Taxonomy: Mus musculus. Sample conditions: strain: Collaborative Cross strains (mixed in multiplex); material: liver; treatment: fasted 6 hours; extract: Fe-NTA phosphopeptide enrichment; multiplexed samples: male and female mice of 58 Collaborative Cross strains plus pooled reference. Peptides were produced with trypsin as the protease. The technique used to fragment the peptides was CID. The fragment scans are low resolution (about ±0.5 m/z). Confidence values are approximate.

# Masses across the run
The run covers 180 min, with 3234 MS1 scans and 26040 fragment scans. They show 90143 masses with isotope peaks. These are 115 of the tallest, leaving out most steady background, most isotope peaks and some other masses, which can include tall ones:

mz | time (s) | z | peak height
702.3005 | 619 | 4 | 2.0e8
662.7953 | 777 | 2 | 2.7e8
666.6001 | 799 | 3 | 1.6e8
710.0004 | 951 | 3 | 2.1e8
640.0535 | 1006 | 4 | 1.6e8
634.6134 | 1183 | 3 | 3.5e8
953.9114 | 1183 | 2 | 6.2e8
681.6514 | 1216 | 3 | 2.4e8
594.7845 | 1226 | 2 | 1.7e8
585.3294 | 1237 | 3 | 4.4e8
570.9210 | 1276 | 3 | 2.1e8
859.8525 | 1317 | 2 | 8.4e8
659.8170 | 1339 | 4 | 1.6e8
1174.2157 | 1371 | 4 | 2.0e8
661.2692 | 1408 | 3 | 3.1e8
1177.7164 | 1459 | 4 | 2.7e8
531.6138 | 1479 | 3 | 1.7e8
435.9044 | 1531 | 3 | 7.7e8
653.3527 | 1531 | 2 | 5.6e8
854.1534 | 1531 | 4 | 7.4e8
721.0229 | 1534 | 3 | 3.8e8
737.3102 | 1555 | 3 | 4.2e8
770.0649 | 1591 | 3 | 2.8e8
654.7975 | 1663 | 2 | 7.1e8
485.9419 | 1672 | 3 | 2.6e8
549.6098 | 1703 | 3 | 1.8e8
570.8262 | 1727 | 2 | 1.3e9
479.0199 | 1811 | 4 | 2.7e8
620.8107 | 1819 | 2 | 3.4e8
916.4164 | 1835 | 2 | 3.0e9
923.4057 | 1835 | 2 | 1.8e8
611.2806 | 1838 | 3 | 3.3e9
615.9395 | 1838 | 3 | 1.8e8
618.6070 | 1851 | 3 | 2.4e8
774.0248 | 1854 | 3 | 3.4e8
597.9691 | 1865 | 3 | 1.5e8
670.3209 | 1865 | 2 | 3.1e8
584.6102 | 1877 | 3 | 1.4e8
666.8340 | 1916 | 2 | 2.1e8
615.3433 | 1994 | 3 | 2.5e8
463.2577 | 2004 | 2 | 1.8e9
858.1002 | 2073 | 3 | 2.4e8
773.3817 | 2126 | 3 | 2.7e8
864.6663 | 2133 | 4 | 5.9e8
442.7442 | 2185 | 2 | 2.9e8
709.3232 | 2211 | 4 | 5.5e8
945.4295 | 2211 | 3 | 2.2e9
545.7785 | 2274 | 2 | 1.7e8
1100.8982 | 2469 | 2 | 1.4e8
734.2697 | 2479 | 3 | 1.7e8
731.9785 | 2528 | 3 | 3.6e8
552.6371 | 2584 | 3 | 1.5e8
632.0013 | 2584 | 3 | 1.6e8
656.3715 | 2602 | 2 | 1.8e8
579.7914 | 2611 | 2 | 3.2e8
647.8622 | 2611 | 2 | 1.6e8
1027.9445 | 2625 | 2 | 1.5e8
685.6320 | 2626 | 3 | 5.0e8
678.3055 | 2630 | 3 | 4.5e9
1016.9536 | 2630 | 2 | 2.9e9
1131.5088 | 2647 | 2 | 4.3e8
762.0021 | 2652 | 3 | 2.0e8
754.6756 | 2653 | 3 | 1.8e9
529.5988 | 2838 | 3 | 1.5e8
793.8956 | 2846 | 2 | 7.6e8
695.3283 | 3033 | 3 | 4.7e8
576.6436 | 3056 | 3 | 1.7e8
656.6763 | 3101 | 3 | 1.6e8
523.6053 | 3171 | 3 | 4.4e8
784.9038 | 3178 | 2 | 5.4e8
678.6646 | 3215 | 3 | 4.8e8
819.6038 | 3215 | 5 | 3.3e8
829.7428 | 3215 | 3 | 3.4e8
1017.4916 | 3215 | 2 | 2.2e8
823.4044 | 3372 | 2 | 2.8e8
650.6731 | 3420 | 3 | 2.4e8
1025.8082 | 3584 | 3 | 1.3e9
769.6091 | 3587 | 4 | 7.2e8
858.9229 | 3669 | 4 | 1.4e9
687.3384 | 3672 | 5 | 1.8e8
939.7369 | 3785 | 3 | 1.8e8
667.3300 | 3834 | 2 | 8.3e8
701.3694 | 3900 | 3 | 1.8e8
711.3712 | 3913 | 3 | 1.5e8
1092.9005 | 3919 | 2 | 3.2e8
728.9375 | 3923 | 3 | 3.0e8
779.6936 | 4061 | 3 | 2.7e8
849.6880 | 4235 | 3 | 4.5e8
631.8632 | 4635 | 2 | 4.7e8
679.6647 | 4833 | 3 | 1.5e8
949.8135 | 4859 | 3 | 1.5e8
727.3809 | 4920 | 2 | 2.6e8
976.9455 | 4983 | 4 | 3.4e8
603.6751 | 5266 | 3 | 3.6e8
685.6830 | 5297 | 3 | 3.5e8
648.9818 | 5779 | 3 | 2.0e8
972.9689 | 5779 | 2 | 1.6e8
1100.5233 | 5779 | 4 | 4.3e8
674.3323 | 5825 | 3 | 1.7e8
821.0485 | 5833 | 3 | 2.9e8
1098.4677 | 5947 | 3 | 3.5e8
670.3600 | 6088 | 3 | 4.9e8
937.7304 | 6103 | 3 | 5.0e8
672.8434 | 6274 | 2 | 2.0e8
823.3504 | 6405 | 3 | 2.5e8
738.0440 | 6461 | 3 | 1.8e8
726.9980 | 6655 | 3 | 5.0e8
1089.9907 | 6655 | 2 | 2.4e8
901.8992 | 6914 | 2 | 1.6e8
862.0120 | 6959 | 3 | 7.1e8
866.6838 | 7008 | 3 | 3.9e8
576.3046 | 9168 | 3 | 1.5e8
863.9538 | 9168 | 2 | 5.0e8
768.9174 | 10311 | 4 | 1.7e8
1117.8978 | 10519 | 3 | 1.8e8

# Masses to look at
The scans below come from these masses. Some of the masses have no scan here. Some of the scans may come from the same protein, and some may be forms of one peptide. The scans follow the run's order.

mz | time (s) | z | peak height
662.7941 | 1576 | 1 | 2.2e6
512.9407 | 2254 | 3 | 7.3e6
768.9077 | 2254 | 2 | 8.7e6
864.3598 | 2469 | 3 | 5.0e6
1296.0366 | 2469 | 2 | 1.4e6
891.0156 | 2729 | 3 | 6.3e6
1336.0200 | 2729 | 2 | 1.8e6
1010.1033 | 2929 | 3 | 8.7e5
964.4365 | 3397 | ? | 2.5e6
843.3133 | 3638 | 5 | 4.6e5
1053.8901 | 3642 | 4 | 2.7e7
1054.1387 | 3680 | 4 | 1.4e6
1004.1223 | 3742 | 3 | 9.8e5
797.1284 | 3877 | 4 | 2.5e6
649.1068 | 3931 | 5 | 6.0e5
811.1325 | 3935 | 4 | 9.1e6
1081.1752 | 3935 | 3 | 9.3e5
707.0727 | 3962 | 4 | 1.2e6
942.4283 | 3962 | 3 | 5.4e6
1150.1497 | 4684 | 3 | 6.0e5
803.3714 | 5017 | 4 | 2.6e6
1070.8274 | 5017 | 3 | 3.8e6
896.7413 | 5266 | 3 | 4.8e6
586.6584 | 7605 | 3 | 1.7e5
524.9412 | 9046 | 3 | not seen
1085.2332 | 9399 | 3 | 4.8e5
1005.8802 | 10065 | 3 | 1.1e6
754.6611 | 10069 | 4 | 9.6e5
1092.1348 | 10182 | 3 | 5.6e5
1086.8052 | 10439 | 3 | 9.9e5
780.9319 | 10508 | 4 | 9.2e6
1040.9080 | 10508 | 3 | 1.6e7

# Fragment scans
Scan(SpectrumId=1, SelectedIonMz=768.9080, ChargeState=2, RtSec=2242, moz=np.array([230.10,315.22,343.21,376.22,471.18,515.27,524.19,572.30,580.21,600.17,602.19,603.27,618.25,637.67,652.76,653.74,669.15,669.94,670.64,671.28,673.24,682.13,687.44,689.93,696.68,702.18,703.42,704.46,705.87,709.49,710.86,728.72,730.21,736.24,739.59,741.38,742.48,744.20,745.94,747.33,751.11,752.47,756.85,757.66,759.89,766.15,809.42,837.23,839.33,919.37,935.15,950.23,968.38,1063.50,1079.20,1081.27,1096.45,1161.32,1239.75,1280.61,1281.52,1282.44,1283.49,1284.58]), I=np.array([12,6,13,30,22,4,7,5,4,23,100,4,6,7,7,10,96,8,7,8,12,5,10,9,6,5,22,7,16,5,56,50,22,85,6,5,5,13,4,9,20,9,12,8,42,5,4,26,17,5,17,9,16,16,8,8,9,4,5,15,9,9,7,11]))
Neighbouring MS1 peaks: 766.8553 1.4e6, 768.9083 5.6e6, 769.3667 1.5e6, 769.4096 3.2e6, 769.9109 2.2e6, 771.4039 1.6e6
Best hit: [+229.1629]-LQES[+79.9663]PAPEK[+229.1629], probability 0.99
Ions assigned: [(602.19, "y3"), (669.15, "b4-H3PO4"), (759.89, "parent-H2O++"), (376.22, "y1"), (837.23, "b6-H3PO4"), (600.17, "b3"), (471.18, "b2"), (839.33, "y6-H3PO4"), (935.15, "b6"), (1063.50, "b8-H3PO4"), (968.38, "y7-H3PO4"), (343.21, "b1"), (673.24, "y4"), (1096.45, "y8-H3PO4"), (315.22, "a1"), (766.15, "b5-H3PO4"), (572.30, "a3"), (919.37, "y6-H2O"), (1161.32, "b8"), (603.27, "y3 isotope")]

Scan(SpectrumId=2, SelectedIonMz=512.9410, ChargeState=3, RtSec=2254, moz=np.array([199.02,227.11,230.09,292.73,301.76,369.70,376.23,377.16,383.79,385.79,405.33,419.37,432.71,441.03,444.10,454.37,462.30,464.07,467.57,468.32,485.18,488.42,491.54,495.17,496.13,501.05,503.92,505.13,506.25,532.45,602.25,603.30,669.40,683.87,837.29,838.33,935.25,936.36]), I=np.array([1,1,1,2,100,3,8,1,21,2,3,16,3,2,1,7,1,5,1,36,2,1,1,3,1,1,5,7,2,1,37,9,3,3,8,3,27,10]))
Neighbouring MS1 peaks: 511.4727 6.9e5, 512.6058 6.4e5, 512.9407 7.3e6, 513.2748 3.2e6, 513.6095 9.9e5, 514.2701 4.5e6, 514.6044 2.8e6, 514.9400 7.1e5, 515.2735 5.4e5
The same neutral mass as scan 1, at another charge and at about the same time. Recurring here: scan 1's b6, y1 and y3.
Best hit: [+229.1629]-LQES[+79.9663]PAPEK[+229.1629], probability 0.99
Ions assigned: [(301.76, "y3++"), (602.25, "y3"), (468.32, "b6++"), (935.25, "b6"), (383.79, "b5-H3PO4++"), (419.37, "b6-H3PO4++"), (936.36, "b6 isotope"), (603.30, "y3 isotope"), (376.23, "y1"), (837.29, "b6-H3PO4"), (505.13, "y2"), (669.40, "b4-H3PO4"), (838.33, "b6-H3PO4 isotope"), (432.71, "b5++"), (506.25, "y2 isotope"), (377.16, "y1 isotope")]

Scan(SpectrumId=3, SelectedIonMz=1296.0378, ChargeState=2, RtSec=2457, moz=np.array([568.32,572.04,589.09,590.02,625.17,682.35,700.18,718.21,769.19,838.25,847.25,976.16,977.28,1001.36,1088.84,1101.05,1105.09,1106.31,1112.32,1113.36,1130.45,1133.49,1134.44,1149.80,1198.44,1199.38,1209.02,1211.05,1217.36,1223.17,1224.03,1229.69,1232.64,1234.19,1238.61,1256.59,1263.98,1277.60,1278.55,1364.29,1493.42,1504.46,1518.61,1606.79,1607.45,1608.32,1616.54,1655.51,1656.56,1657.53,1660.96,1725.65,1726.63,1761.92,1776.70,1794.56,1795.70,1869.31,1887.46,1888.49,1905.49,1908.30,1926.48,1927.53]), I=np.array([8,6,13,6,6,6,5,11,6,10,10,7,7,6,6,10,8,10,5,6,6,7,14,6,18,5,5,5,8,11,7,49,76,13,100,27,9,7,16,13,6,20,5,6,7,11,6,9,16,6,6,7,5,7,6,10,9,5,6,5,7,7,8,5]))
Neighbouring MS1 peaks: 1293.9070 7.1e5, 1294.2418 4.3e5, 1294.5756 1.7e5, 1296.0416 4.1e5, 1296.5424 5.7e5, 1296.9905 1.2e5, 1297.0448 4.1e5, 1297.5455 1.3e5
Best hit: [+229.1629]-AGPLGGSS[+79.9663]YEEEEEEEGGGGGER, probability 0.65; else [+229.1629]-AGPLGGS[+79.9663]SYEEEEEEEGGGGGER, probability 0.35
Ions assigned for the leading candidate: [(589.09, "y7"), (1234.19, "y12"), (718.21, "y8"), (847.25, "y9"), (838.25, "b8-H3PO4"), (1655.51, "y15"), (1105.09, "y11"), (568.32, "b4"), (1217.36, "y12-NH3"), (976.16, "y10"), (769.19, "b7"), (1130.45, "b10-H3PO4"), (590.02, "y7 isotope"), (625.17, "b5"), (572.04, "y7-NH3"), (1001.36, "b9-H3PO4"), (700.18, "y8-H2O")]

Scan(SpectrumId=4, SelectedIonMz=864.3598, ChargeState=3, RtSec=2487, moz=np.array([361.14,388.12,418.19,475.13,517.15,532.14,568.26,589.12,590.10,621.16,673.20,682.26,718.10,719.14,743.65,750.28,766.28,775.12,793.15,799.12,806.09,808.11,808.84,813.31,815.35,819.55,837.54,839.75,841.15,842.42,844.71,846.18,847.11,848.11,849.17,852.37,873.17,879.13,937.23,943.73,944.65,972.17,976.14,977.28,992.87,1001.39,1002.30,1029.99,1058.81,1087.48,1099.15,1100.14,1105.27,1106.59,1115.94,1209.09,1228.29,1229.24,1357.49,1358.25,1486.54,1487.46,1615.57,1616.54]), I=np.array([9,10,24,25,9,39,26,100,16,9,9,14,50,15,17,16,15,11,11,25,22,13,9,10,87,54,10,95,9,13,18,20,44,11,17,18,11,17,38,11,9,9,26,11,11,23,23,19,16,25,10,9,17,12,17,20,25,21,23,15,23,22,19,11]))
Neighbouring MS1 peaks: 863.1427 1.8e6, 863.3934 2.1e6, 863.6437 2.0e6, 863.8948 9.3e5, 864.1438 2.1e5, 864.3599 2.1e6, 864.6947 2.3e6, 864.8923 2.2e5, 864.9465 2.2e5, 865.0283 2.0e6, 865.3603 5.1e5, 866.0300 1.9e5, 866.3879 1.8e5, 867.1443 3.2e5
Best hit: [+229.1629]-AGPLGGSSY[+79.9663]EEEEEEEGGGGGER, probability 0.50; else [+229.1629]-AGPLGGS[+79.9663]SYEEEEEEEGGGGGER, probability 0.30; else [+229.1629]-AGPLGGSS[+79.9663]YEEEEEEEGGGGGER, probability 0.20
Ions assigned for the leading candidate: [(589.12, "y7"), (718.10, "y8"), (847.11, "y9"), (532.14, "y6"), (937.23, "b15++"), (568.26, "b4"), (475.13, "y5"), (1087.48, "b19++"), (418.19, "y4"), (1357.49, "b11"), (1486.54, "b12"), (1487.46, "b12 isotope"), (1209.09, "b22++"), (1615.57, "b13"), (1105.27, "y11"), (1115.94, "b20++"), (743.65, "b12++"), (1058.81, "b18++"), (590.10, "y7 isotope"), (719.14, "y8 isotope"), (682.26, "b6 or y13++"), (808.11, "b13++"), (848.11, "y9 isotope"), (992.87, "b16-H2O++"), (1616.54, "b13 isotope"), (361.14, "y3"), (673.20, "y13-H2O++")]

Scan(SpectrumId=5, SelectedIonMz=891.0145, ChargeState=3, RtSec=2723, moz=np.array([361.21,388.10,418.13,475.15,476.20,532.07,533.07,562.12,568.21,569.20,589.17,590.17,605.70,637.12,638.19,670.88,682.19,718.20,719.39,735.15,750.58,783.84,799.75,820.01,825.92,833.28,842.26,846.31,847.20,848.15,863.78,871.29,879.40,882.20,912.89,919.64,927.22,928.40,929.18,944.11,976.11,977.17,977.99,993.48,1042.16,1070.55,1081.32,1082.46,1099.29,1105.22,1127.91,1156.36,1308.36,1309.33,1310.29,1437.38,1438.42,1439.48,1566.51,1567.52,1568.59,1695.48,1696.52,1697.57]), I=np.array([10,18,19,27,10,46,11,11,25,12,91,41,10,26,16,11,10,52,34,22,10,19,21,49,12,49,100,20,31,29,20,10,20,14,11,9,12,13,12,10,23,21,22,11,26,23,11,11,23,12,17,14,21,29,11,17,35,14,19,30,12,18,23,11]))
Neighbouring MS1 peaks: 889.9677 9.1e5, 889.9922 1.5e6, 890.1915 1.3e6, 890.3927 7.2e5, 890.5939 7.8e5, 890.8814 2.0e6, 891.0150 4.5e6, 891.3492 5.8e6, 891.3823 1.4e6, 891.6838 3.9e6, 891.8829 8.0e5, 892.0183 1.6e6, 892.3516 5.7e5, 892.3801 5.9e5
Best hit: [+229.1629]-AGPLGGS[+79.9663]S[+79.9663]YEEEEEEEGGGGGER, probability 0.90; else [+229.1629]-AGPLGGS[+79.9663]SY[+79.9663]EEEEEEEGGGGGER, probability 0.05
Ions assigned for the leading candidate: [(589.17, "y7"), (718.20, "y8"), (532.07, "y6"), (590.17, "y7 isotope"), (847.20, "y9"), (475.15, "y5"), (568.21, "b4"), (976.11, "y10"), (1070.55, "b17++"), (1099.29, "b18++"), (735.15, "b12-H3PO4++"), (1308.36, "b10"), (863.78, "b14-H3PO4++"), (783.84, "b12++"), (1566.51, "b12"), (418.13, "y4"), (1695.48, "b13"), (1437.38, "b11"), (1156.36, "b20++"), (928.40, "b15-H3PO4++"), (1105.22, "y11"), (569.20, "b4 isotope"), (912.89, "b14++"), (1081.32, "b9-H3PO4"), (533.07, "y6 isotope"), (682.19, "b6 or y13++"), (476.20, "y5 isotope")]

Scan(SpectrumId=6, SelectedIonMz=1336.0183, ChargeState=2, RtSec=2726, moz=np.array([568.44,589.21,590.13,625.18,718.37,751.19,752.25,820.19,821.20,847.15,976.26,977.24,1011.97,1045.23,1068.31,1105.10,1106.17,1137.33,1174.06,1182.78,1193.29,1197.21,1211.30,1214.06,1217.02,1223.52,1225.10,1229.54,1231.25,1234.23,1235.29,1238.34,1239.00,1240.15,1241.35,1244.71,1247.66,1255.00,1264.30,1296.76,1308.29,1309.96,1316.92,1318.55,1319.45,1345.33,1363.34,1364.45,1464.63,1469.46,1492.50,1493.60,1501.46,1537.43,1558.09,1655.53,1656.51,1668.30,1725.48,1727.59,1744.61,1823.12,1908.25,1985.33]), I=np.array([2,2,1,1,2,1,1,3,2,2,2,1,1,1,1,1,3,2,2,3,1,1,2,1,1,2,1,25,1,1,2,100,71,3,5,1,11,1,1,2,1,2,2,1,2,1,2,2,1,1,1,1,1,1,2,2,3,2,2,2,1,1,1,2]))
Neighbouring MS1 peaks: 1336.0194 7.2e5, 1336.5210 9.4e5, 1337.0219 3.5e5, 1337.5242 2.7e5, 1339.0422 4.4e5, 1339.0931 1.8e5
Same neutral mass as scan 5, in a different charge state and at about the same time. The peaks in common include scan 5's b4, y7 and y9.
Best hit: [+229.1629]-AGPLGGS[+79.9663]S[+79.9663]YEEEEEEEGGGGGER, probability 0.80; else [+229.1629]-AGPLGGS[+79.9663]SY[+79.9663]EEEEEEEGGGGGER, probability 0.05
Ions assigned for the leading candidate: [(568.44, "b4"), (589.21, "y7"), (847.15, "y9"), (590.13, "y7 isotope")]

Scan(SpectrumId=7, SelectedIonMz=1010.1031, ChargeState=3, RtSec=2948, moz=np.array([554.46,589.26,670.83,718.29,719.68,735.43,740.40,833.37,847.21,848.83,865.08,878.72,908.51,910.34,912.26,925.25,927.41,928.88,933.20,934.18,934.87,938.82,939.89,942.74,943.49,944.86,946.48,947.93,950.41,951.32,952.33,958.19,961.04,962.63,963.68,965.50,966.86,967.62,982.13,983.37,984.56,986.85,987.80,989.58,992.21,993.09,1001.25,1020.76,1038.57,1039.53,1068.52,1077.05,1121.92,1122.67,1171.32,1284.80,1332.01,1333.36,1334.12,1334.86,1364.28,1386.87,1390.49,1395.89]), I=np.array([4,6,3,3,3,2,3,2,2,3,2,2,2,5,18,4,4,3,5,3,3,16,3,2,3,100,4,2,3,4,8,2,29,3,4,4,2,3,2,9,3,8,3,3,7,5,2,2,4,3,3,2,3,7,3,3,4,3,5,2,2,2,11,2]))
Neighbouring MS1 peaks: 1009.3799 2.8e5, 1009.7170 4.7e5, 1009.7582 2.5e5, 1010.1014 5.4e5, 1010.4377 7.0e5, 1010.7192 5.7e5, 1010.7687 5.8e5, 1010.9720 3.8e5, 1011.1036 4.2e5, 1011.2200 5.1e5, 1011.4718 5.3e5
Against scan 5, this peptide measures about 357.27 Da heavier. The peaks in common include scan 5's y7, y8 and y9.
Best hit: [+229.1629]-K[+229.1629]AGPLGGS[+79.9663]S[+79.9663]YEEEEEEEGGGGGER, probability 0.60; else [+229.1629]-K[+229.1629]AGPLGGS[+79.9663]SY[+79.9663]EEEEEEEGGGGGER, probability 0.15; else [+229.1629]-K[+229.1629]AGPLGGSS[+79.9663]Y[+79.9663]EEEEEEEGGGGGER, probability 0.15
Ions assigned for the leading candidate: [(912.26, "y16++"), (589.26, "y7"), (848.83, "b12-H3PO4++"), (718.29, "y8"), (847.21, "y9")]

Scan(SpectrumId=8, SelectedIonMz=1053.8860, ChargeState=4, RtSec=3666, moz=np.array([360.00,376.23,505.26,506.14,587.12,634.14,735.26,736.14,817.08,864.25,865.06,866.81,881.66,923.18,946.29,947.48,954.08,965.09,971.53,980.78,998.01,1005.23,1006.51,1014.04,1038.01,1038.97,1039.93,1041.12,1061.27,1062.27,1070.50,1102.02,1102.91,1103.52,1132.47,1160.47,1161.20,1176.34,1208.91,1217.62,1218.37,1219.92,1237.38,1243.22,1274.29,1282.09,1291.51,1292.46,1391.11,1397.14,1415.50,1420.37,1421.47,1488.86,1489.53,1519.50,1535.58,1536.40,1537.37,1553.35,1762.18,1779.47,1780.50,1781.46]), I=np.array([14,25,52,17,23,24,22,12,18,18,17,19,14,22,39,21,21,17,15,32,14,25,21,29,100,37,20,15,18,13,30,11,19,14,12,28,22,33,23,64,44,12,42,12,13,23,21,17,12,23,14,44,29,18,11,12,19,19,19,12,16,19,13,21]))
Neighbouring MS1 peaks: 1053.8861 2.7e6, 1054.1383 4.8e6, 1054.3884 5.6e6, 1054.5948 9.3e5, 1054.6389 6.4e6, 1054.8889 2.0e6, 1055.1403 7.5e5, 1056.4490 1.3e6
Best hit: [+229.1629]-LDEDDEDDDEDDEDDEDDDDDDFDEEETEEK[+229.1629], probability 0.99
Ions assigned: [(1038.01, "y15++"), (1217.62, "y18++"), (505.26, "y2"), (1420.37, "b10"), (1237.38, "y8"), (946.29, "b6"), (1176.34, "b8"), (980.78, "y14++"), (1421.47, "b10 isotope"), (1005.23, "b15++"), (376.23, "y1"), (634.14, "y3"), (587.12, "b3"), (1282.09, "y19++"), (1397.14, "y21++"), (735.26, "y4"), (1291.51, "b9"), (947.48, "b6 isotope"), (1536.40, "b11 isotope"), (1535.58, "b11"), (1779.47, "b13"), (1102.91, "y16++"), (1061.27, "b7"), (864.25, "y5"), (817.08, "b5"), (1488.86, "b23++"), (506.14, "y2 isotope"), (1292.46, "b9 isotope"), (1062.27, "b7 isotope"), (1780.50, "b13 isotope"), (1519.50, "y23++"), (736.14, "y4 isotope")]

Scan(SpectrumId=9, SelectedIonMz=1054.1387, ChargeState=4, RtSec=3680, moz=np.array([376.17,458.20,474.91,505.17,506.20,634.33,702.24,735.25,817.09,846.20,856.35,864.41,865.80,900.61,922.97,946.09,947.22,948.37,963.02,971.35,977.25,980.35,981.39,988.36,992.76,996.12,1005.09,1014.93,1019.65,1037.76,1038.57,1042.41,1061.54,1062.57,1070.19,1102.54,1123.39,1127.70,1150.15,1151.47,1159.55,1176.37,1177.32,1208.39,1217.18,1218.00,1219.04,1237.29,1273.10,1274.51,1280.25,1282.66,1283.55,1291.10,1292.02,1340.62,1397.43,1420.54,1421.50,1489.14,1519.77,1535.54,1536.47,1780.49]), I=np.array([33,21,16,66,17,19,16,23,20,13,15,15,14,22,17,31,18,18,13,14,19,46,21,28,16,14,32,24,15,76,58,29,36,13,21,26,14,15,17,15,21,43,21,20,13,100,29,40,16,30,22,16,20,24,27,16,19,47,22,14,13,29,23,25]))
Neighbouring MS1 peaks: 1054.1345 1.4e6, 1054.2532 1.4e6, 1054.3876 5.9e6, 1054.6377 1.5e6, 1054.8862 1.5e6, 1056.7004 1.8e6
Best hit: [+229.1629]-LDEDDEDDDEDDEDDEDDDDDDFDEEETEEK[+229.1629] selected as M+1, probability 0.99
Ions assigned: [(1037.76, "y15++"), (505.17, "y2"), (1420.54, "b10"), (980.35, "y14++"), (1176.37, "b8"), (1237.29, "y8"), (376.17, "y1"), (1005.09, "b15++"), (946.09, "b6"), (1535.54, "b11"), (1102.54, "y16++"), (735.25, "y4"), (1536.47, "b11 isotope"), (1421.50, "b10 isotope"), (458.20, "b2"), (1177.32, "b8 isotope"), (1070.19, "b16++"), (1208.39, "y18-H2O++"), (817.09, "b5"), (634.33, "y3"), (1397.43, "y21++"), (947.22, "b6 isotope"), (922.97, "y13++"), (506.20, "y2 isotope"), (702.24, "b4"), (864.41, "y5"), (1127.70, "b17++"), (1217.18, "y18++")]

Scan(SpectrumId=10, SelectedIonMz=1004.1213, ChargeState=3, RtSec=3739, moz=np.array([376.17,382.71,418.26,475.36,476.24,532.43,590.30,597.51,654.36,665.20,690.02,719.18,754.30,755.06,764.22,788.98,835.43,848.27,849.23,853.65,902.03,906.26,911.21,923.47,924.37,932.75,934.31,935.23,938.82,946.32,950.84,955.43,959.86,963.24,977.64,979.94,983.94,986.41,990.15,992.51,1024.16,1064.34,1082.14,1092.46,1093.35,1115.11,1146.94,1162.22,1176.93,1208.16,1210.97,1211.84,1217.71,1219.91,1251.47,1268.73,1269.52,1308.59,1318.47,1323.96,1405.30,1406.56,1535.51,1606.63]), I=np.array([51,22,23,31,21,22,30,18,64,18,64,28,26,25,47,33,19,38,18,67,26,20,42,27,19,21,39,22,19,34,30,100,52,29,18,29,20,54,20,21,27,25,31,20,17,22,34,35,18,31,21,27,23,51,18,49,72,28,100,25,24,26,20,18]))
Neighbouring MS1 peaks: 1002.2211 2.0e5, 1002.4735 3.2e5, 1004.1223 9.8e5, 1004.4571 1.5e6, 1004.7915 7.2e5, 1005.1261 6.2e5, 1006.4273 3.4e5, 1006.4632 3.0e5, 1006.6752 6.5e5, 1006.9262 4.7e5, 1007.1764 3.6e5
Best hit: [+229.1629]-GQHLVAVEEDAES[+79.9663]EDEDEEDVK[+229.1629], probability 0.99
Ions assigned: [(853.65, "b14-H3PO4++"), (690.02, "b11++"), (654.36, "b10++"), (959.86, "b15++"), (376.17, "y1"), (1219.91, "b20-H3PO4++"), (1268.73, "b20++ or b21-H3PO4++"), (764.22, "b5"), (911.21, "b15-H3PO4++"), (934.31, "b7"), (848.27, "y5"), (1162.22, "b19-H3PO4++"), (1146.94, "b18++"), (788.98, "b13-H3PO4++"), (475.36, "y2"), (1082.14, "b17++"), (950.84, "b15-H2O++"), (590.30, "y3"), (963.24, "y6"), (719.18, "y4"), (1024.16, "b16++"), (754.30, "b12++"), (418.26, "b6++"), (382.71, "b5++"), (532.43, "b8++"), (935.23, "b7 isotope"), (1210.97, "b19++"), (1092.46, "y7"), (835.43, "b6"), (849.23, "y5 isotope"), (665.20, "b4"), (1093.35, "y7 isotope")]

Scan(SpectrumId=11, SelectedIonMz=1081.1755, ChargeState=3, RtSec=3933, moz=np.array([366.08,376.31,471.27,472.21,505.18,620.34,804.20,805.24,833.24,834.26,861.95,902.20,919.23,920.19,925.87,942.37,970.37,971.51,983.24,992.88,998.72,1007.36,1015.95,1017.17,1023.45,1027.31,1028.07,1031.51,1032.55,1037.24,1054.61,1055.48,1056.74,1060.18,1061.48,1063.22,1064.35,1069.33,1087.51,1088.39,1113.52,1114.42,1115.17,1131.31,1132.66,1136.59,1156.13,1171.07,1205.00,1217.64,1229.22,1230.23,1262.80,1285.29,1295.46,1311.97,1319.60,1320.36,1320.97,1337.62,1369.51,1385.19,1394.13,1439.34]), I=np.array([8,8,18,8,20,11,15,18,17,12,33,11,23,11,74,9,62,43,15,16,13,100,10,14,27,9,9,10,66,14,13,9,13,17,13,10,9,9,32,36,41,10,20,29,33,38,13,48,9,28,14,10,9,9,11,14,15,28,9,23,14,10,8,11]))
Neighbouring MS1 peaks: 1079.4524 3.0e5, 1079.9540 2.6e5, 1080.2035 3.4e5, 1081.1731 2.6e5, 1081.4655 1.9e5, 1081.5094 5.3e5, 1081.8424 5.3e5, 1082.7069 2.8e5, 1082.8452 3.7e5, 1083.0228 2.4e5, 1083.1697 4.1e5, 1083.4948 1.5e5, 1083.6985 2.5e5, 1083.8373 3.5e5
Best hit: [+229.1629]-AGIPQHHPPMAQNLQYPDDS[+79.9663]DDEK[+229.1629], probability 0.99
Ions assigned: [(1007.36, "b16++"), (925.87, "b15++"), (970.37, "b7"), (1171.07, "b19++"), (971.51, "b7 isotope"), (1113.52, "b18++"), (1136.59, "y17++"), (1088.39, "y16++"), (861.95, "b14++"), (1131.31, "y8-H3PO4"), (1337.62, "y20++"), (919.23, "y6-H3PO4"), (505.18, "y2"), (805.24, "b13++ or a6"), (471.27, "b3"), (833.24, "b6"), (804.20, "y5-H3PO4"), (1369.51, "b22++"), (1311.97, "b21++"), (1017.17, "y6"), (1229.22, "y8"), (1156.13, "y18-H3PO4++"), (1295.46, "b10"), (920.19, "y6-H3PO4 isotope"), (620.34, "y3"), (902.20, "y5"), (1230.23, "y8 isotope"), (1205.00, "y18++ or b20-H3PO4++"), (1262.80, "b21-H3PO4++"), (376.31, "y1")]

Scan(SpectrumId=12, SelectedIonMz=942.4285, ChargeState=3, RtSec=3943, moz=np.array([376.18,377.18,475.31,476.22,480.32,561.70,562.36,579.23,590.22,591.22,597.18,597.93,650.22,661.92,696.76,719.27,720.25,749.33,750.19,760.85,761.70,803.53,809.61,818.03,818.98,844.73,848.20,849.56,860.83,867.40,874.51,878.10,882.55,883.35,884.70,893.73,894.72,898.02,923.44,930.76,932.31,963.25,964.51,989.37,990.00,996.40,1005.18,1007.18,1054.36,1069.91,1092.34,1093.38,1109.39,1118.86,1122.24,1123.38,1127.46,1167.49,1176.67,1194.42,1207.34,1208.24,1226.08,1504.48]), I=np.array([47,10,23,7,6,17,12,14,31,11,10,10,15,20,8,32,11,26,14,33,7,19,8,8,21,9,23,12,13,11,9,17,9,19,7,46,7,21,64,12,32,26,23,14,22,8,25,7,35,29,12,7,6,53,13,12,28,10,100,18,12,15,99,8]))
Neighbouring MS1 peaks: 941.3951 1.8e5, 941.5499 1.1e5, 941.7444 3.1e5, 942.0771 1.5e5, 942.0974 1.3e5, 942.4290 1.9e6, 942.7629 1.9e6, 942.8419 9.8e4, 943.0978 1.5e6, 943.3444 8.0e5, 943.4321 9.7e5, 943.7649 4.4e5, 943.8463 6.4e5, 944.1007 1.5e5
Against scan 10, this peptide measures about 185.08 Da lighter. The peaks in common include that scan's y1, y2, y3, y4, y5, y6 and y7. Shifted by that mass, divided by the ion's charge: that scan's b4 to 480.32 (b2 here), b5 to 579.23 (b3 here), b6 to 650.22 (b4 here), b7 to 749.33 (b5 here), b10++ to 561.70 (b8++ here).
Best hit: [+229.1629]-HLVAVEEDAES[+79.9663]EDEDEEDVK[+229.1629], probability 0.99
Ions assigned: [(1176.67, "b19-H3PO4++"), (1118.86, "b17++"), (376.18, "y1"), (1054.36, "b16++"), (760.85, "b12-H3PO4++"), (719.27, "y4"), (932.31, "b14++"), (590.22, "y3"), (963.25, "y6"), (749.33, "b5"), (848.20, "y5"), (475.31, "y2"), (661.92, "b10++"), (561.70, "b8++"), (650.22, "b4"), (750.19, "b5 isotope"), (579.23, "b3"), (989.37, "b15++ or b7-H2O"), (860.83, "y13-H3PO4++"), (1092.34, "y7"), (1207.34, "y8"), (867.40, "b13++"), (591.22, "y3 isotope"), (720.25, "y4 isotope"), (597.18, "b9++"), (377.18, "y1 isotope"), (696.76, "b11-H3PO4++"), (809.61, "b12++"), (818.03, "b13-H3PO4++"), (1093.38, "y7 isotope"), (476.22, "y2 isotope"), (1109.39, "b17-H2O++"), (480.32, "b2")]

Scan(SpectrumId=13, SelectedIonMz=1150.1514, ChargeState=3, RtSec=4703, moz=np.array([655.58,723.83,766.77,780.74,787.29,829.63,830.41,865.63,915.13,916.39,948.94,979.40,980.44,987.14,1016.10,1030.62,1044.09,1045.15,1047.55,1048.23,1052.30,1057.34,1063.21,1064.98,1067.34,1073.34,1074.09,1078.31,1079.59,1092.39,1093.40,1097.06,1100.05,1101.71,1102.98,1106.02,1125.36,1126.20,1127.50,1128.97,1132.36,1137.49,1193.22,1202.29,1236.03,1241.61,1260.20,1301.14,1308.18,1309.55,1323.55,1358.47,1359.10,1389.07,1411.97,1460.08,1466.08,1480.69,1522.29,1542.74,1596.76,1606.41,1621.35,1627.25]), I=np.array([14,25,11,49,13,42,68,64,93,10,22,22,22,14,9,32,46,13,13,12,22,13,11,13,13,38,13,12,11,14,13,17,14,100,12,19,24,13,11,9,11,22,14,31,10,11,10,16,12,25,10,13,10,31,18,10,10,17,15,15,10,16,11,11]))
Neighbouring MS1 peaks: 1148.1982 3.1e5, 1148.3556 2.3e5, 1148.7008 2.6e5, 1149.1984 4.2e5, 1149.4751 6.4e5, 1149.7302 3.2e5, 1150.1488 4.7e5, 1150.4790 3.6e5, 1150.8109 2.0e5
Best hit: [+229.1629]-C[+57.0215]GSGPVHISGQHLVAVEEDAES[+79.9663]EDEDEED, probability 0.99
Ions assigned: [(1101.71, "b19++"), (915.13, "b16++"), (830.41, "b14++"), (865.63, "b15++"), (780.74, "b13++"), (1044.09, "b18++"), (1073.34, "b28-H3PO4+++"), (1309.55, "b11"), (723.83, "b12++"), (979.40, "b17++"), (1137.49, "b20++"), (1106.02, "b28+++"), (1542.74, "b13-NH3"), (655.58, "b11++"), (787.29, "b6"), (1358.47, "b24-H3PO4++"), (1078.31, "y9-H3PO4"), (1236.03, "b22-H3PO4++")]

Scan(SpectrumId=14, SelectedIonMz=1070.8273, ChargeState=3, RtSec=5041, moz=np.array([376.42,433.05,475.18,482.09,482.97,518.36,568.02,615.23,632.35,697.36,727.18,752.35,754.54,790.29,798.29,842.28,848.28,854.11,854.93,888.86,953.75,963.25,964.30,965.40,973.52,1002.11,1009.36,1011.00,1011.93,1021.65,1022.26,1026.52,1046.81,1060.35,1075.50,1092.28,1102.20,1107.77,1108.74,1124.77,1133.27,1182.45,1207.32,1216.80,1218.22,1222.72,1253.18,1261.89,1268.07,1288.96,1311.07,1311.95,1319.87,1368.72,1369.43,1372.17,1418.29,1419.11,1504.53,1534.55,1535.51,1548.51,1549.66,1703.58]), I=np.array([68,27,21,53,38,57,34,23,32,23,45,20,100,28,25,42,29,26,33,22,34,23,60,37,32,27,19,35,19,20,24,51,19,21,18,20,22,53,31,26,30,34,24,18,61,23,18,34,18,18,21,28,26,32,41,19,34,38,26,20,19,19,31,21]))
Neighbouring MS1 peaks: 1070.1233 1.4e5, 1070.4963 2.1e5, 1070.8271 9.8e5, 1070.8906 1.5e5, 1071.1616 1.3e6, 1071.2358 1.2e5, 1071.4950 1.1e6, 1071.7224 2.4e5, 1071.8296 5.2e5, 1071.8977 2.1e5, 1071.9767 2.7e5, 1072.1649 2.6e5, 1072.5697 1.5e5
Compared with scan 10, the neutral mass is about 200.12 Da heavier. Recurring here: that scan's y1, y2, y5, y6 and y7. Shifted by that mass, divided by the ion's charge: that scan's b6++ to 518.36 (b8++ here), b8++ to 632.35 (b10++ here), b10++ to 754.54 (b12++ here), b11++ to 790.29 (b13++ here), b15++ to 1060.35 (b17++ here).
Best hit: [+229.1629]-ISGQHLVAVEEDAES[+79.9663]EDEDEEDVK[+229.1629], probability 0.99
Ions assigned: [(754.54, "b12++"), (376.42, "y1"), (518.36, "b8++"), (1369.43, "b23-H3PO4++"), (1011.00, "b17-H3PO4++"), (1418.29, "b23++"), (1182.45, "b19++"), (568.02, "b9++"), (953.75, "b16-H3PO4++"), (854.93, "b14++"), (1368.72, "b22++"), (632.35, "b10++"), (1133.27, "b19-H3PO4++"), (848.28, "y5"), (790.29, "b13++"), (1124.77, "b18++ or y18-H3PO4++"), (1319.87, "b22-H3PO4++"), (1207.32, "y8"), (963.25, "y6"), (697.36, "b11++"), (615.23, "b4"), (888.86, "b15-H3PO4++"), (1060.35, "b17++"), (475.18, "y2"), (1703.58, "y12"), (1311.07, "b21++"), (1092.28, "y7"), (1534.55, "y11-H3PO4"), (752.35, "b5"), (1535.51, "y11-H3PO4 isotope"), (1075.50, "b18-H3PO4++ or y7-NH3")]

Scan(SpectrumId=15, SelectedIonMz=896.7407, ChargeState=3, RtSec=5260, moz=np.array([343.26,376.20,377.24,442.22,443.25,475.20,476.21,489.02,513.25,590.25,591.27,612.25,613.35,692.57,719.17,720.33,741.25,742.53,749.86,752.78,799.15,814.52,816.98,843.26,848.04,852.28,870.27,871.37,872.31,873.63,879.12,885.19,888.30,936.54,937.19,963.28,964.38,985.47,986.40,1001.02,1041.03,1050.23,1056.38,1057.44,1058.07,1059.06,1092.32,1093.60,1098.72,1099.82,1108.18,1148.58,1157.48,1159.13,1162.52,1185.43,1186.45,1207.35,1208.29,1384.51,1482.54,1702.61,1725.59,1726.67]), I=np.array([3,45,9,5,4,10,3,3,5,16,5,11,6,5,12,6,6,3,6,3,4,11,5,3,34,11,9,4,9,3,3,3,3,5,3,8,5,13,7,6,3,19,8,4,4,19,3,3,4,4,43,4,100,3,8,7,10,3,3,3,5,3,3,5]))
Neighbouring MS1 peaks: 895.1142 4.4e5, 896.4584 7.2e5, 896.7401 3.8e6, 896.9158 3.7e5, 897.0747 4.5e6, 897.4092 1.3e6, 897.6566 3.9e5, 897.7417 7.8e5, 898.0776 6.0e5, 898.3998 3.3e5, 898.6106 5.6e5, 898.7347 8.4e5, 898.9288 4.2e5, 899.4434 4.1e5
Against scan 12, the neutral mass is about 137.06 Da lighter. Recurring here: scan 12's y1, y2, y3, y4, y5, y6, y7 and y8. Moved by the same mass, divided by the ion's charge: that scan's b2 to 343.26 (b1 here), b3 to 442.22 (b2 here), b4 to 513.25 (b3 here), b5 to 612.25 (b4 here), b17++ to 1050.23 (b16++ here).
Best hit: [+229.1629]-LVAVEEDAES[+79.9663]EDEDEEDVK[+229.1629], probability 0.99
Ions assigned: [(376.20, "y1"), (1108.18, "b18-H3PO4++"), (848.04, "y5"), (1050.23, "b16++"), (590.25, "y3"), (985.47, "b15++ or b7"), (719.17, "y4"), (612.25, "b4"), (814.52, "b13-H3PO4++"), (852.28, "y12++ or b6-H2O"), (475.20, "y2"), (377.24, "y1 isotope"), (872.31, "b14-H3PO4++"), (870.27, "b6"), (963.28, "y6"), (1056.38, "b8"), (1185.43, "b9"), (720.33, "y4 isotope"), (749.86, "b12-H3PO4++"), (1001.02, "b16-H3PO4++"), (591.27, "y3 isotope"), (513.25, "b3"), (442.22, "b2"), (964.38, "y6 isotope"), (816.98, "y11++"), (1057.44, "b8 isotope"), (871.37, "b6 isotope"), (343.26, "b1"), (843.26, "y12-H2O++"), (476.21, "y2 isotope"), (1092.32, "y7"), (1207.35, "y8"), (1725.59, "b13")]

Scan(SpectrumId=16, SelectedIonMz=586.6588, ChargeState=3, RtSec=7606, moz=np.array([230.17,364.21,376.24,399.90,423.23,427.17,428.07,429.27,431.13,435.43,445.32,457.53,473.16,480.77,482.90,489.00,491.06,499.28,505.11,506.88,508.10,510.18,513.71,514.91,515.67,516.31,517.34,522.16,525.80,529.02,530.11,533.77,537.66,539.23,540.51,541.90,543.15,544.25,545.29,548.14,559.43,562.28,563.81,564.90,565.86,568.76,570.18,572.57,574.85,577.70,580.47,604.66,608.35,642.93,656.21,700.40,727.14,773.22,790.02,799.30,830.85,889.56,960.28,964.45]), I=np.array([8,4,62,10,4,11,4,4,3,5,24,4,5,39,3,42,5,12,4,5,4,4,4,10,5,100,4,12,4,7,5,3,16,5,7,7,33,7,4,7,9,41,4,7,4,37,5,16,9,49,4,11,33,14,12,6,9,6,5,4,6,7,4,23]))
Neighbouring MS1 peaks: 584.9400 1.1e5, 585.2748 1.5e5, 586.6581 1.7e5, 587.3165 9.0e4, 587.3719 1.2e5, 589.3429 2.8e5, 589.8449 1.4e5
Best hit: [+229.1629]-DFLAGGVAAAIS[+79.9663]K[+229.1629], probability 0.60; else [+229.1629]-DK[+229.1629]EEAAIS[+79.9663]K[+229.1629], probability 0.35
Ions assigned for the leading candidate: [(516.31, "b9++"), (376.24, "y1"), (577.70, "y10++"), (480.77, "b8++"), (608.35, "b11++"), (543.15, "y2"), (445.32, "b7++ or y2-H3PO4"), (642.93, "b12-H3PO4++"), (656.21, "y3"), (399.90, "y5++"), (727.14, "y4"), (544.25, "y2 isotope"), (889.56, "b7"), (541.90, "y9++"), (700.40, "y5-H3PO4"), (960.28, "b8")]

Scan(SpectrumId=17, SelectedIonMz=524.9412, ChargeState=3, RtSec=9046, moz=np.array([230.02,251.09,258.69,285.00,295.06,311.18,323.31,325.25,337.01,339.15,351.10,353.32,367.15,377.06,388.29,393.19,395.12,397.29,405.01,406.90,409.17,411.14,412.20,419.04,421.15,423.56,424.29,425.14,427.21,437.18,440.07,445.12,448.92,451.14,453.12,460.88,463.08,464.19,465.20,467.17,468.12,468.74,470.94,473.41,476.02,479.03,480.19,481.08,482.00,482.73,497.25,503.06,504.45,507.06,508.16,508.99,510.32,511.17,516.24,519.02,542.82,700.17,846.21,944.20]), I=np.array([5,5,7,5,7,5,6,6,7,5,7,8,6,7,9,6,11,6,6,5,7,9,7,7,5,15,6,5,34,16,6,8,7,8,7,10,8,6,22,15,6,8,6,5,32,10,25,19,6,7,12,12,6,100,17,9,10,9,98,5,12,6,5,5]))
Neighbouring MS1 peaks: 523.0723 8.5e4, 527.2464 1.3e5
Best hit: [+229.1629]-T[+79.9663]VSFEALPIMR, probability 0.40; else [+229.1629]-TVS[+79.9663]FEALPIMR, probability 0.15
Ions assigned for the leading candidate: [(516.24, "y4"), (437.18, "b5++"), (423.56, "b6-H3PO4++"), (510.32, "b2"), (388.29, "b5-H3PO4++"), (411.14, "b1")]

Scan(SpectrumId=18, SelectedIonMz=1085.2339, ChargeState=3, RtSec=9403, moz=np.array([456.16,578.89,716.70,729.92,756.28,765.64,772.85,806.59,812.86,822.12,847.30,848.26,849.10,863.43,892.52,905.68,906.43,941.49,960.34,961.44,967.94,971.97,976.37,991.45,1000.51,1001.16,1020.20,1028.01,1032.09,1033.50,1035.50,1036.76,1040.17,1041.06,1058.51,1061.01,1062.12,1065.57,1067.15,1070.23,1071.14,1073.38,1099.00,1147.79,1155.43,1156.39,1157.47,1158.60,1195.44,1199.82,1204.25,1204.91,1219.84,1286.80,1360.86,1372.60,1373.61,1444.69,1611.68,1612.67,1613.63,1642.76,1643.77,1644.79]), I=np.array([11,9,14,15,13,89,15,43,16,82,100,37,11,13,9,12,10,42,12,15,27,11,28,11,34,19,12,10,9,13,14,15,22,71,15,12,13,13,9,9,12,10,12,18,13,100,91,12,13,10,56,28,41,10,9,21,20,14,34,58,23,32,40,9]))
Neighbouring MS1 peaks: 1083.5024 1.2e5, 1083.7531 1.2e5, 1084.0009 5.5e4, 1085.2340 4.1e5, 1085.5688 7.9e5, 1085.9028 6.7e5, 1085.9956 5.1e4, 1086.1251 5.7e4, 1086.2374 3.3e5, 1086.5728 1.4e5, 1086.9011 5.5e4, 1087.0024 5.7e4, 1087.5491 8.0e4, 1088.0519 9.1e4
Best hit: [+229.1629]-RGSGSVDET[+79.9663]LFALPAASEPVIPSSAEK[+229.1629], probability 0.35; else [+229.1629]-RGSGS[+79.9663]VDETLFALPAASEPVIPSSAEK[+229.1629], probability 0.30; else [+229.1629]-RGS[+79.9663]GSVDETLFALPAASEPVIPSSAEK[+229.1629], probability 0.25
Ions assigned for the leading candidate: [(1156.39, "y9"), (847.30, "y6"), (1157.47, "y9 isotope"), (765.64, "b12++"), (822.12, "b13++"), (1204.25, "b21++"), (806.59, "y14++"), (941.49, "b16++"), (1643.77, "b13 isotope"), (848.26, "y6 isotope"), (1611.68, "y14"), (1000.51, "b18-H3PO4++"), (1642.76, "b13"), (1372.60, "y11"), (1373.61, "y11 isotope"), (1147.79, "b20++"), (812.86, "b13-H2O++"), (772.85, "b13-H3PO4++"), (729.92, "b11++"), (756.28, "b6-NH3 or b12-H2O++"), (863.43, "y15++"), (905.68, "b15++"), (960.34, "y7"), (971.97, "y17++"), (578.89, "y9++"), (1070.23, "y19-H3PO4++"), (892.52, "b16-H3PO4++")]

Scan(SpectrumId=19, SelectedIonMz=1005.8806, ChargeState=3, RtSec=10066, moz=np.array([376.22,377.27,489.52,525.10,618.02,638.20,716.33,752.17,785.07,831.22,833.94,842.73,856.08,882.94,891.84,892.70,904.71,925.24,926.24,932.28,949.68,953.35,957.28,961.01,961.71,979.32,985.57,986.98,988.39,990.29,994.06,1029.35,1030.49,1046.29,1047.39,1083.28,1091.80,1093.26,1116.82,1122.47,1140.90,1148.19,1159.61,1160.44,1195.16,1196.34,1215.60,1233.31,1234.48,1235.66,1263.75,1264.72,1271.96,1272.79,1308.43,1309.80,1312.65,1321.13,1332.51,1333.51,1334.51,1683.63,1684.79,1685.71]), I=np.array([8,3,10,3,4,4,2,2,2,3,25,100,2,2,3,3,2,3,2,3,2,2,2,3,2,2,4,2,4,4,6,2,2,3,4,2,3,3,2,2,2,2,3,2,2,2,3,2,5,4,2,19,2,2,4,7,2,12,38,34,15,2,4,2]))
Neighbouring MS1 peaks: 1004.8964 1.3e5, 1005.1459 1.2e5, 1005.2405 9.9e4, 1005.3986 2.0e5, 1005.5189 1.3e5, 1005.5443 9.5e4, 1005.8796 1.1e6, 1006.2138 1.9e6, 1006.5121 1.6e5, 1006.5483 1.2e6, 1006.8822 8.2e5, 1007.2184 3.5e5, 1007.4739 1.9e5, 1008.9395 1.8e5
Best hit: [+229.1629]-GIEGAQAS[+79.9663]PLVPGAGEIINTDNIIK[+229.1629], probability 0.99
Ions assigned: [(842.73, "y14++"), (1332.51, "b11"), (1333.51, "b11 isotope"), (833.94, "y14-NH3++ or y14-H2O++"), (1321.13, "b24++"), (489.52, "y2"), (376.22, "y1"), (1234.48, "b11-H3PO4"), (985.57, "b18++"), (1235.66, "b11-H3PO4 isotope"), (891.84, "y15++"), (932.28, "y6"), (1159.61, "y8"), (1093.26, "b20++"), (716.33, "y4"), (1160.44, "y8 isotope"), (1195.16, "y22-H3PO4++")]

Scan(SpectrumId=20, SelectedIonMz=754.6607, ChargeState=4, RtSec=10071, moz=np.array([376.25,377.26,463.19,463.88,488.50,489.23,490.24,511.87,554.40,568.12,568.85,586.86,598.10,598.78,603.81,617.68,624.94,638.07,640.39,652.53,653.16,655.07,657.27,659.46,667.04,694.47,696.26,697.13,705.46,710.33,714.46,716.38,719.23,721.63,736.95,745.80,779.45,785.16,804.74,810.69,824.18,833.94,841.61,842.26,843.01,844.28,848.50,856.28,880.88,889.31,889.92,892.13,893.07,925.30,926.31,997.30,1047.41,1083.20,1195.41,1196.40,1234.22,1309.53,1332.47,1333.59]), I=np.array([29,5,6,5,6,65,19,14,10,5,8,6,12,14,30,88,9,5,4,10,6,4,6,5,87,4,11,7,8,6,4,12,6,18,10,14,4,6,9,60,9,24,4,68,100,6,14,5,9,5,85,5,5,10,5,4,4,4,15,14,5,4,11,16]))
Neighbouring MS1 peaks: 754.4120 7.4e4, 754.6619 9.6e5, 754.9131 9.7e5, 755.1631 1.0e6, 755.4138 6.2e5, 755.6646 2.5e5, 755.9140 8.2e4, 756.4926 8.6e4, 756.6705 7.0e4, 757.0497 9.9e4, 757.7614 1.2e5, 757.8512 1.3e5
The same neutral mass as scan 19, in a different charge state and at about the same time. Recurring here: scan 19's b11, y1, y2, y4, y14++ and y15++.
Best hit: [+229.1629]-GIEGAQAS[+79.9663]PLVPGAGEIINTDNIIK[+229.1629], probability 0.90
Ions assigned: [(842.26, "y14++"), (489.23, "y2"), (376.25, "y1"), (490.24, "y2 isotope"), (1195.41, "y22-H3PO4++"), (716.38, "y4"), (1332.47, "b11"), (925.30, "b8-H3PO4"), (657.27, "b5"), (926.31, "b8-H3PO4 isotope"), (892.13, "y15++"), (856.28, "b7"), (377.26, "y1 isotope"), (997.30, "y17++"), (779.45, "b14++")]

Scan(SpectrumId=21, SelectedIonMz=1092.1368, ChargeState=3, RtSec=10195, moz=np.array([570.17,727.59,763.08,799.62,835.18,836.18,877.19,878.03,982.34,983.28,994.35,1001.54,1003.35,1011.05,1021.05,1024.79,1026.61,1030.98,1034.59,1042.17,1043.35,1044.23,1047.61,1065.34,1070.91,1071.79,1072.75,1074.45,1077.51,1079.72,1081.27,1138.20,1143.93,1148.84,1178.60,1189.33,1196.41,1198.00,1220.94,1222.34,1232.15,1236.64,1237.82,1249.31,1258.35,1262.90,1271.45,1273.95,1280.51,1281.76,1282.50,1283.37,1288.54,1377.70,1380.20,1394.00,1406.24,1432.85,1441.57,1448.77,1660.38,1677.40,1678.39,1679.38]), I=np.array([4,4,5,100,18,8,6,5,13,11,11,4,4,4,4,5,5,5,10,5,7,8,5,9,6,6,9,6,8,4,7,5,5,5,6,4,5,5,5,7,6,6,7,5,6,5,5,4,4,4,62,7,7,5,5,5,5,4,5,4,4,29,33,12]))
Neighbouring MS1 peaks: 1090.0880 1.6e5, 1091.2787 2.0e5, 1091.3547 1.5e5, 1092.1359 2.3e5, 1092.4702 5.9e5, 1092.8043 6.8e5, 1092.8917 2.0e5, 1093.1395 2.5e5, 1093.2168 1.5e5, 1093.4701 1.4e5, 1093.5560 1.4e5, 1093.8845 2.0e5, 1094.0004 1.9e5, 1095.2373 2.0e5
Best hit: [+42.0106]-MEDSMDM[+15.9949]DMS[+79.9663]PLRPQNYLFGC[+57.0215]ELK[+229.1629], probability 0.30; else [+42.0106]-MEDSM[+15.9949]DMDMS[+79.9663]PLRPQNYLFGC[+57.0215]ELK[+229.1629], probability 0.25; else [+42.0106]-MEDSMDMDM[+15.9949]S[+79.9663]PLRPQNYLFGC[+57.0215]ELK[+229.1629], probability 0.20; else [+42.0106]-M[+15.9949]EDSMDMDMS[+79.9663]PLRPQNYLFGC[+57.0215]ELK[+229.1629], probability 0.15
Ions assigned for the leading candidate: [(799.62, "y11++"), (1678.39, "b13 isotope"), (1677.40, "b13"), (835.18, "y5"), (982.34, "y6"), (1034.59, "y23+++"), (1077.51, "y7-H2O"), (836.18, "y5 isotope")]

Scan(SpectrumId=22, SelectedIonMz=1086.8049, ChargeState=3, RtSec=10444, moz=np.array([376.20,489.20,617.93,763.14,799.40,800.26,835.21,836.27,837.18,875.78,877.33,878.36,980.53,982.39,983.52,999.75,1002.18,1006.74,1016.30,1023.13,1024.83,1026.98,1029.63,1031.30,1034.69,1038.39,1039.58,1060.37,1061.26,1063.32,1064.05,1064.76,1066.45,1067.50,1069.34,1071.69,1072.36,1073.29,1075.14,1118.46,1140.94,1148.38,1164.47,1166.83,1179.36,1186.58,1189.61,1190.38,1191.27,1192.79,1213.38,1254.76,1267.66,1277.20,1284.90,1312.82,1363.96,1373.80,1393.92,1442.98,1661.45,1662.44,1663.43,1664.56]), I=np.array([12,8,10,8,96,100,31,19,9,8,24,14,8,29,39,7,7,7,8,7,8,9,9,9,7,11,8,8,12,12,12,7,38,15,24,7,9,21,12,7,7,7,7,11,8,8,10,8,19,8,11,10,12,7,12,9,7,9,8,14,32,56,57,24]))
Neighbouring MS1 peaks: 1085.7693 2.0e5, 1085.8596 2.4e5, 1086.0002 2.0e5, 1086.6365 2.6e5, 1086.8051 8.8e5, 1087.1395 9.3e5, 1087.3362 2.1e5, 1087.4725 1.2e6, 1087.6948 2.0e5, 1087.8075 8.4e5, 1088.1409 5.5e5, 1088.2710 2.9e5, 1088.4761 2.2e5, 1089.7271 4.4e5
Best hit: [+42.0106]-MEDSMDMDMS[+79.9663]PLRPQNYLFGC[+57.0215]ELK[+229.1629], probability 0.80; else [+42.0106]-MEDS[+79.9663]MDMDMSPLRPQNYLFGC[+57.0215]ELK[+229.1629], probability 0.10
Ions assigned for the leading candidate: [(799.40, "y11++"), (1066.45, "y15++"), (1661.45, "b13"), (835.21, "y5"), (982.39, "y6"), (877.33, "y12++"), (1073.29, "b17-H2O++"), (836.27, "y5 isotope"), (376.20, "y1"), (1254.76, "y18++"), (489.20, "y2"), (1277.20, "b10-H2O")]

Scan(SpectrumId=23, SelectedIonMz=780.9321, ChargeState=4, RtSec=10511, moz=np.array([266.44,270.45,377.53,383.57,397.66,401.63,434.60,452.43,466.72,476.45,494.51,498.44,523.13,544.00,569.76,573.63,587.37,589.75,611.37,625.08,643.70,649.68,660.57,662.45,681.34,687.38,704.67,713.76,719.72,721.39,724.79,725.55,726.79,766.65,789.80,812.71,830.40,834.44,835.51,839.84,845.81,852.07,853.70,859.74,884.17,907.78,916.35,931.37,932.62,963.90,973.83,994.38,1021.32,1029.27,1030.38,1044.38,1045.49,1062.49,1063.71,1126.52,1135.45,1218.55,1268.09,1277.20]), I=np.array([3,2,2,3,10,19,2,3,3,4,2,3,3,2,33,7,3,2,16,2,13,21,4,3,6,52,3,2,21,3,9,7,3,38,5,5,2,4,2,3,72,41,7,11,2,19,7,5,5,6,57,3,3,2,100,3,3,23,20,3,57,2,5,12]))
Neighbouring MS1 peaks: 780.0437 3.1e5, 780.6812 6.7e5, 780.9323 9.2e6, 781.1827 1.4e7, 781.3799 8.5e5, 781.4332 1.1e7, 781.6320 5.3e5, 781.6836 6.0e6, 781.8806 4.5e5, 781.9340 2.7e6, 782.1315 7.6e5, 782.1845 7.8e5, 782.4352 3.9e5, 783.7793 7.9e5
Best hit: [+229.1629]-K[+229.1629]PS[+79.9663]PTQAAETPALDLPLPSVPAPATL, probability 0.85; else [+229.1629]-K[+229.1629]PSPT[+79.9663]QAAETPALDLPLPSVPAPATL, probability 0.10
Ions assigned for the leading candidate: [(1030.38, "b15++"), (973.83, "b14++"), (1135.45, "b17++"), (569.76, "y6"), (1062.49, "y11"), (401.63, "y4"), (611.37, "b8-H3PO4++"), (859.74, "b12++"), (724.79, "b9++ or b17-H3PO4+++"), (916.35, "b13++"), (476.45, "b5-H3PO4++"), (660.57, "b8++"), (587.37, "b1"), (625.08, "b7++"), (377.53, "b3-H3PO4++")]

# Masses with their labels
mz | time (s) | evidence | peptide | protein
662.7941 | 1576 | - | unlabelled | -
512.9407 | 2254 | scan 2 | [+229.1629]-LQES[+79.9663]PAPEK[+229.1629] | Numa1
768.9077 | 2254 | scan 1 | [+229.1629]-LQES[+79.9663]PAPEK[+229.1629] | Numa1
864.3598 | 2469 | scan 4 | [+229.1629]-AGPLGGSSY[+79.9663]EEEEEEEGGGGGER (site uncertain) | Nectin1
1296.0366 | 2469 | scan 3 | [+229.1629]-AGPLGGSS[+79.9663]YEEEEEEEGGGGGER (site uncertain) | Nectin1
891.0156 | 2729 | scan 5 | [+229.1629]-AGPLGGS[+79.9663]S[+79.9663]YEEEEEEEGGGGGER (site uncertain) | Nectin1
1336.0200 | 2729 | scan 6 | [+229.1629]-AGPLGGS[+79.9663]S[+79.9663]YEEEEEEEGGGGGER (site uncertain) | Nectin1
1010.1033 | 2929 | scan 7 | [+229.1629]-K[+229.1629]AGPLGGS[+79.9663]S[+79.9663]YEEEEEEEGGGGGER (site uncertain) | Nectin1
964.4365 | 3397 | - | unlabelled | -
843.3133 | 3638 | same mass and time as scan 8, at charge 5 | [+229.1629]-LDEDDEDDDEDDEDDEDDDDDDFDEEETEEK[+229.1629] | Npm1
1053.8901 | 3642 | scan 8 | [+229.1629]-LDEDDEDDDEDDEDDEDDDDDDFDEEETEEK[+229.1629] | Npm1
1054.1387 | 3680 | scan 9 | [+229.1629]-LDEDDEDDDEDDEDDEDDDDDDFDEEETEEK[+229.1629] selected as M+1 | Npm1
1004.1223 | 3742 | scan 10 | [+229.1629]-GQHLVAVEEDAES[+79.9663]EDEDEEDVK[+229.1629] | Npm1
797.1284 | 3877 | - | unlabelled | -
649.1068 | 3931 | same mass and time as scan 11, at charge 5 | [+229.1629]-AGIPQHHPPMAQNLQYPDDS[+79.9663]DDEK[+229.1629] | Nectin1
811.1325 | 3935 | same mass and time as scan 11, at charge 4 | [+229.1629]-AGIPQHHPPMAQNLQYPDDS[+79.9663]DDEK[+229.1629] | Nectin1
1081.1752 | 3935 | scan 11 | [+229.1629]-AGIPQHHPPMAQNLQYPDDS[+79.9663]DDEK[+229.1629] | Nectin1
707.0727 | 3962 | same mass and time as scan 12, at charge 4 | [+229.1629]-HLVAVEEDAES[+79.9663]EDEDEEDVK[+229.1629] | Npm1
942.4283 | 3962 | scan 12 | [+229.1629]-HLVAVEEDAES[+79.9663]EDEDEEDVK[+229.1629] | Npm1
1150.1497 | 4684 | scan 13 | [+229.1629]-C[+57.0215]GSGPVHISGQHLVAVEEDAES[+79.9663]EDEDEED | Npm1
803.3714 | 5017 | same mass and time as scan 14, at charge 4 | [+229.1629]-ISGQHLVAVEEDAES[+79.9663]EDEDEEDVK[+229.1629] | Npm1
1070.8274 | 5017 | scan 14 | [+229.1629]-ISGQHLVAVEEDAES[+79.9663]EDEDEEDVK[+229.1629] | Npm1
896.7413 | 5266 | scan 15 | [+229.1629]-LVAVEEDAES[+79.9663]EDEDEEDVK[+229.1629] | Npm1
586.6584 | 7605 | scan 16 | [+229.1629]-DFLAGGVAAAIS[+79.9663]K[+229.1629] (uncertain) | Slc25a5, if the peptide is right
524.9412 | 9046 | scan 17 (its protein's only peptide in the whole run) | [+229.1629]-T[+79.9663]VSFEALPIMR (only a guess) | Ankrd28, if the peptide is right (rests on one peptide)
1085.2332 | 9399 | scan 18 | [+229.1629]-RGSGSVDET[+79.9663]LFALPAASEPVIPSSAEK[+229.1629] (site uncertain) | Rtn4
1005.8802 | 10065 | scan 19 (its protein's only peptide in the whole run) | [+229.1629]-GIEGAQAS[+79.9663]PLVPGAGEIINTDNIIK[+229.1629] | Abcd3 (rests on one peptide)
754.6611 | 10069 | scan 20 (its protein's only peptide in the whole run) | [+229.1629]-GIEGAQAS[+79.9663]PLVPGAGEIINTDNIIK[+229.1629] | Abcd3 (rests on one peptide)
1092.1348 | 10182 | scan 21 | [+42.0106]-MEDSMDM[+15.9949]DMS[+79.9663]PLRPQNYLFGC[+57.0215]ELK[+229.1629] (site uncertain) | Npm1
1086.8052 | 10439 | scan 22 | [+42.0106]-MEDSMDMDMS[+79.9663]PLRPQNYLFGC[+57.0215]ELK[+229.1629] (site uncertain) | Npm1
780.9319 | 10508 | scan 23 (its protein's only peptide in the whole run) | [+229.1629]-K[+229.1629]PS[+79.9663]PTQAAETPALDLPLPSVPAPATL (site uncertain) | Nelfb (rests on one peptide)
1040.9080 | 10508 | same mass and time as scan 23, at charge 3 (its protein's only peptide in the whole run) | [+229.1629]-K[+229.1629]PS[+79.9663]PTQAAETPALDLPLPSVPAPATL (site uncertain) | Nelfb (rests on one peptide)

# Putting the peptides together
- Scans 3, 4, 5, 6, 7 and 11: 3 peptides of Nectin-1 (Nectin1, Q9JKF6). These scans cover residues 402-449 of its 515 residues.
- Scans 8, 9, 10, 12, 13, 14, 15, 21 and 22: 7 peptides of Nucleophosmin (Npm1, Q61937). These scans cover residues 1-24, 104-134 and 158-188 of its 292 residues.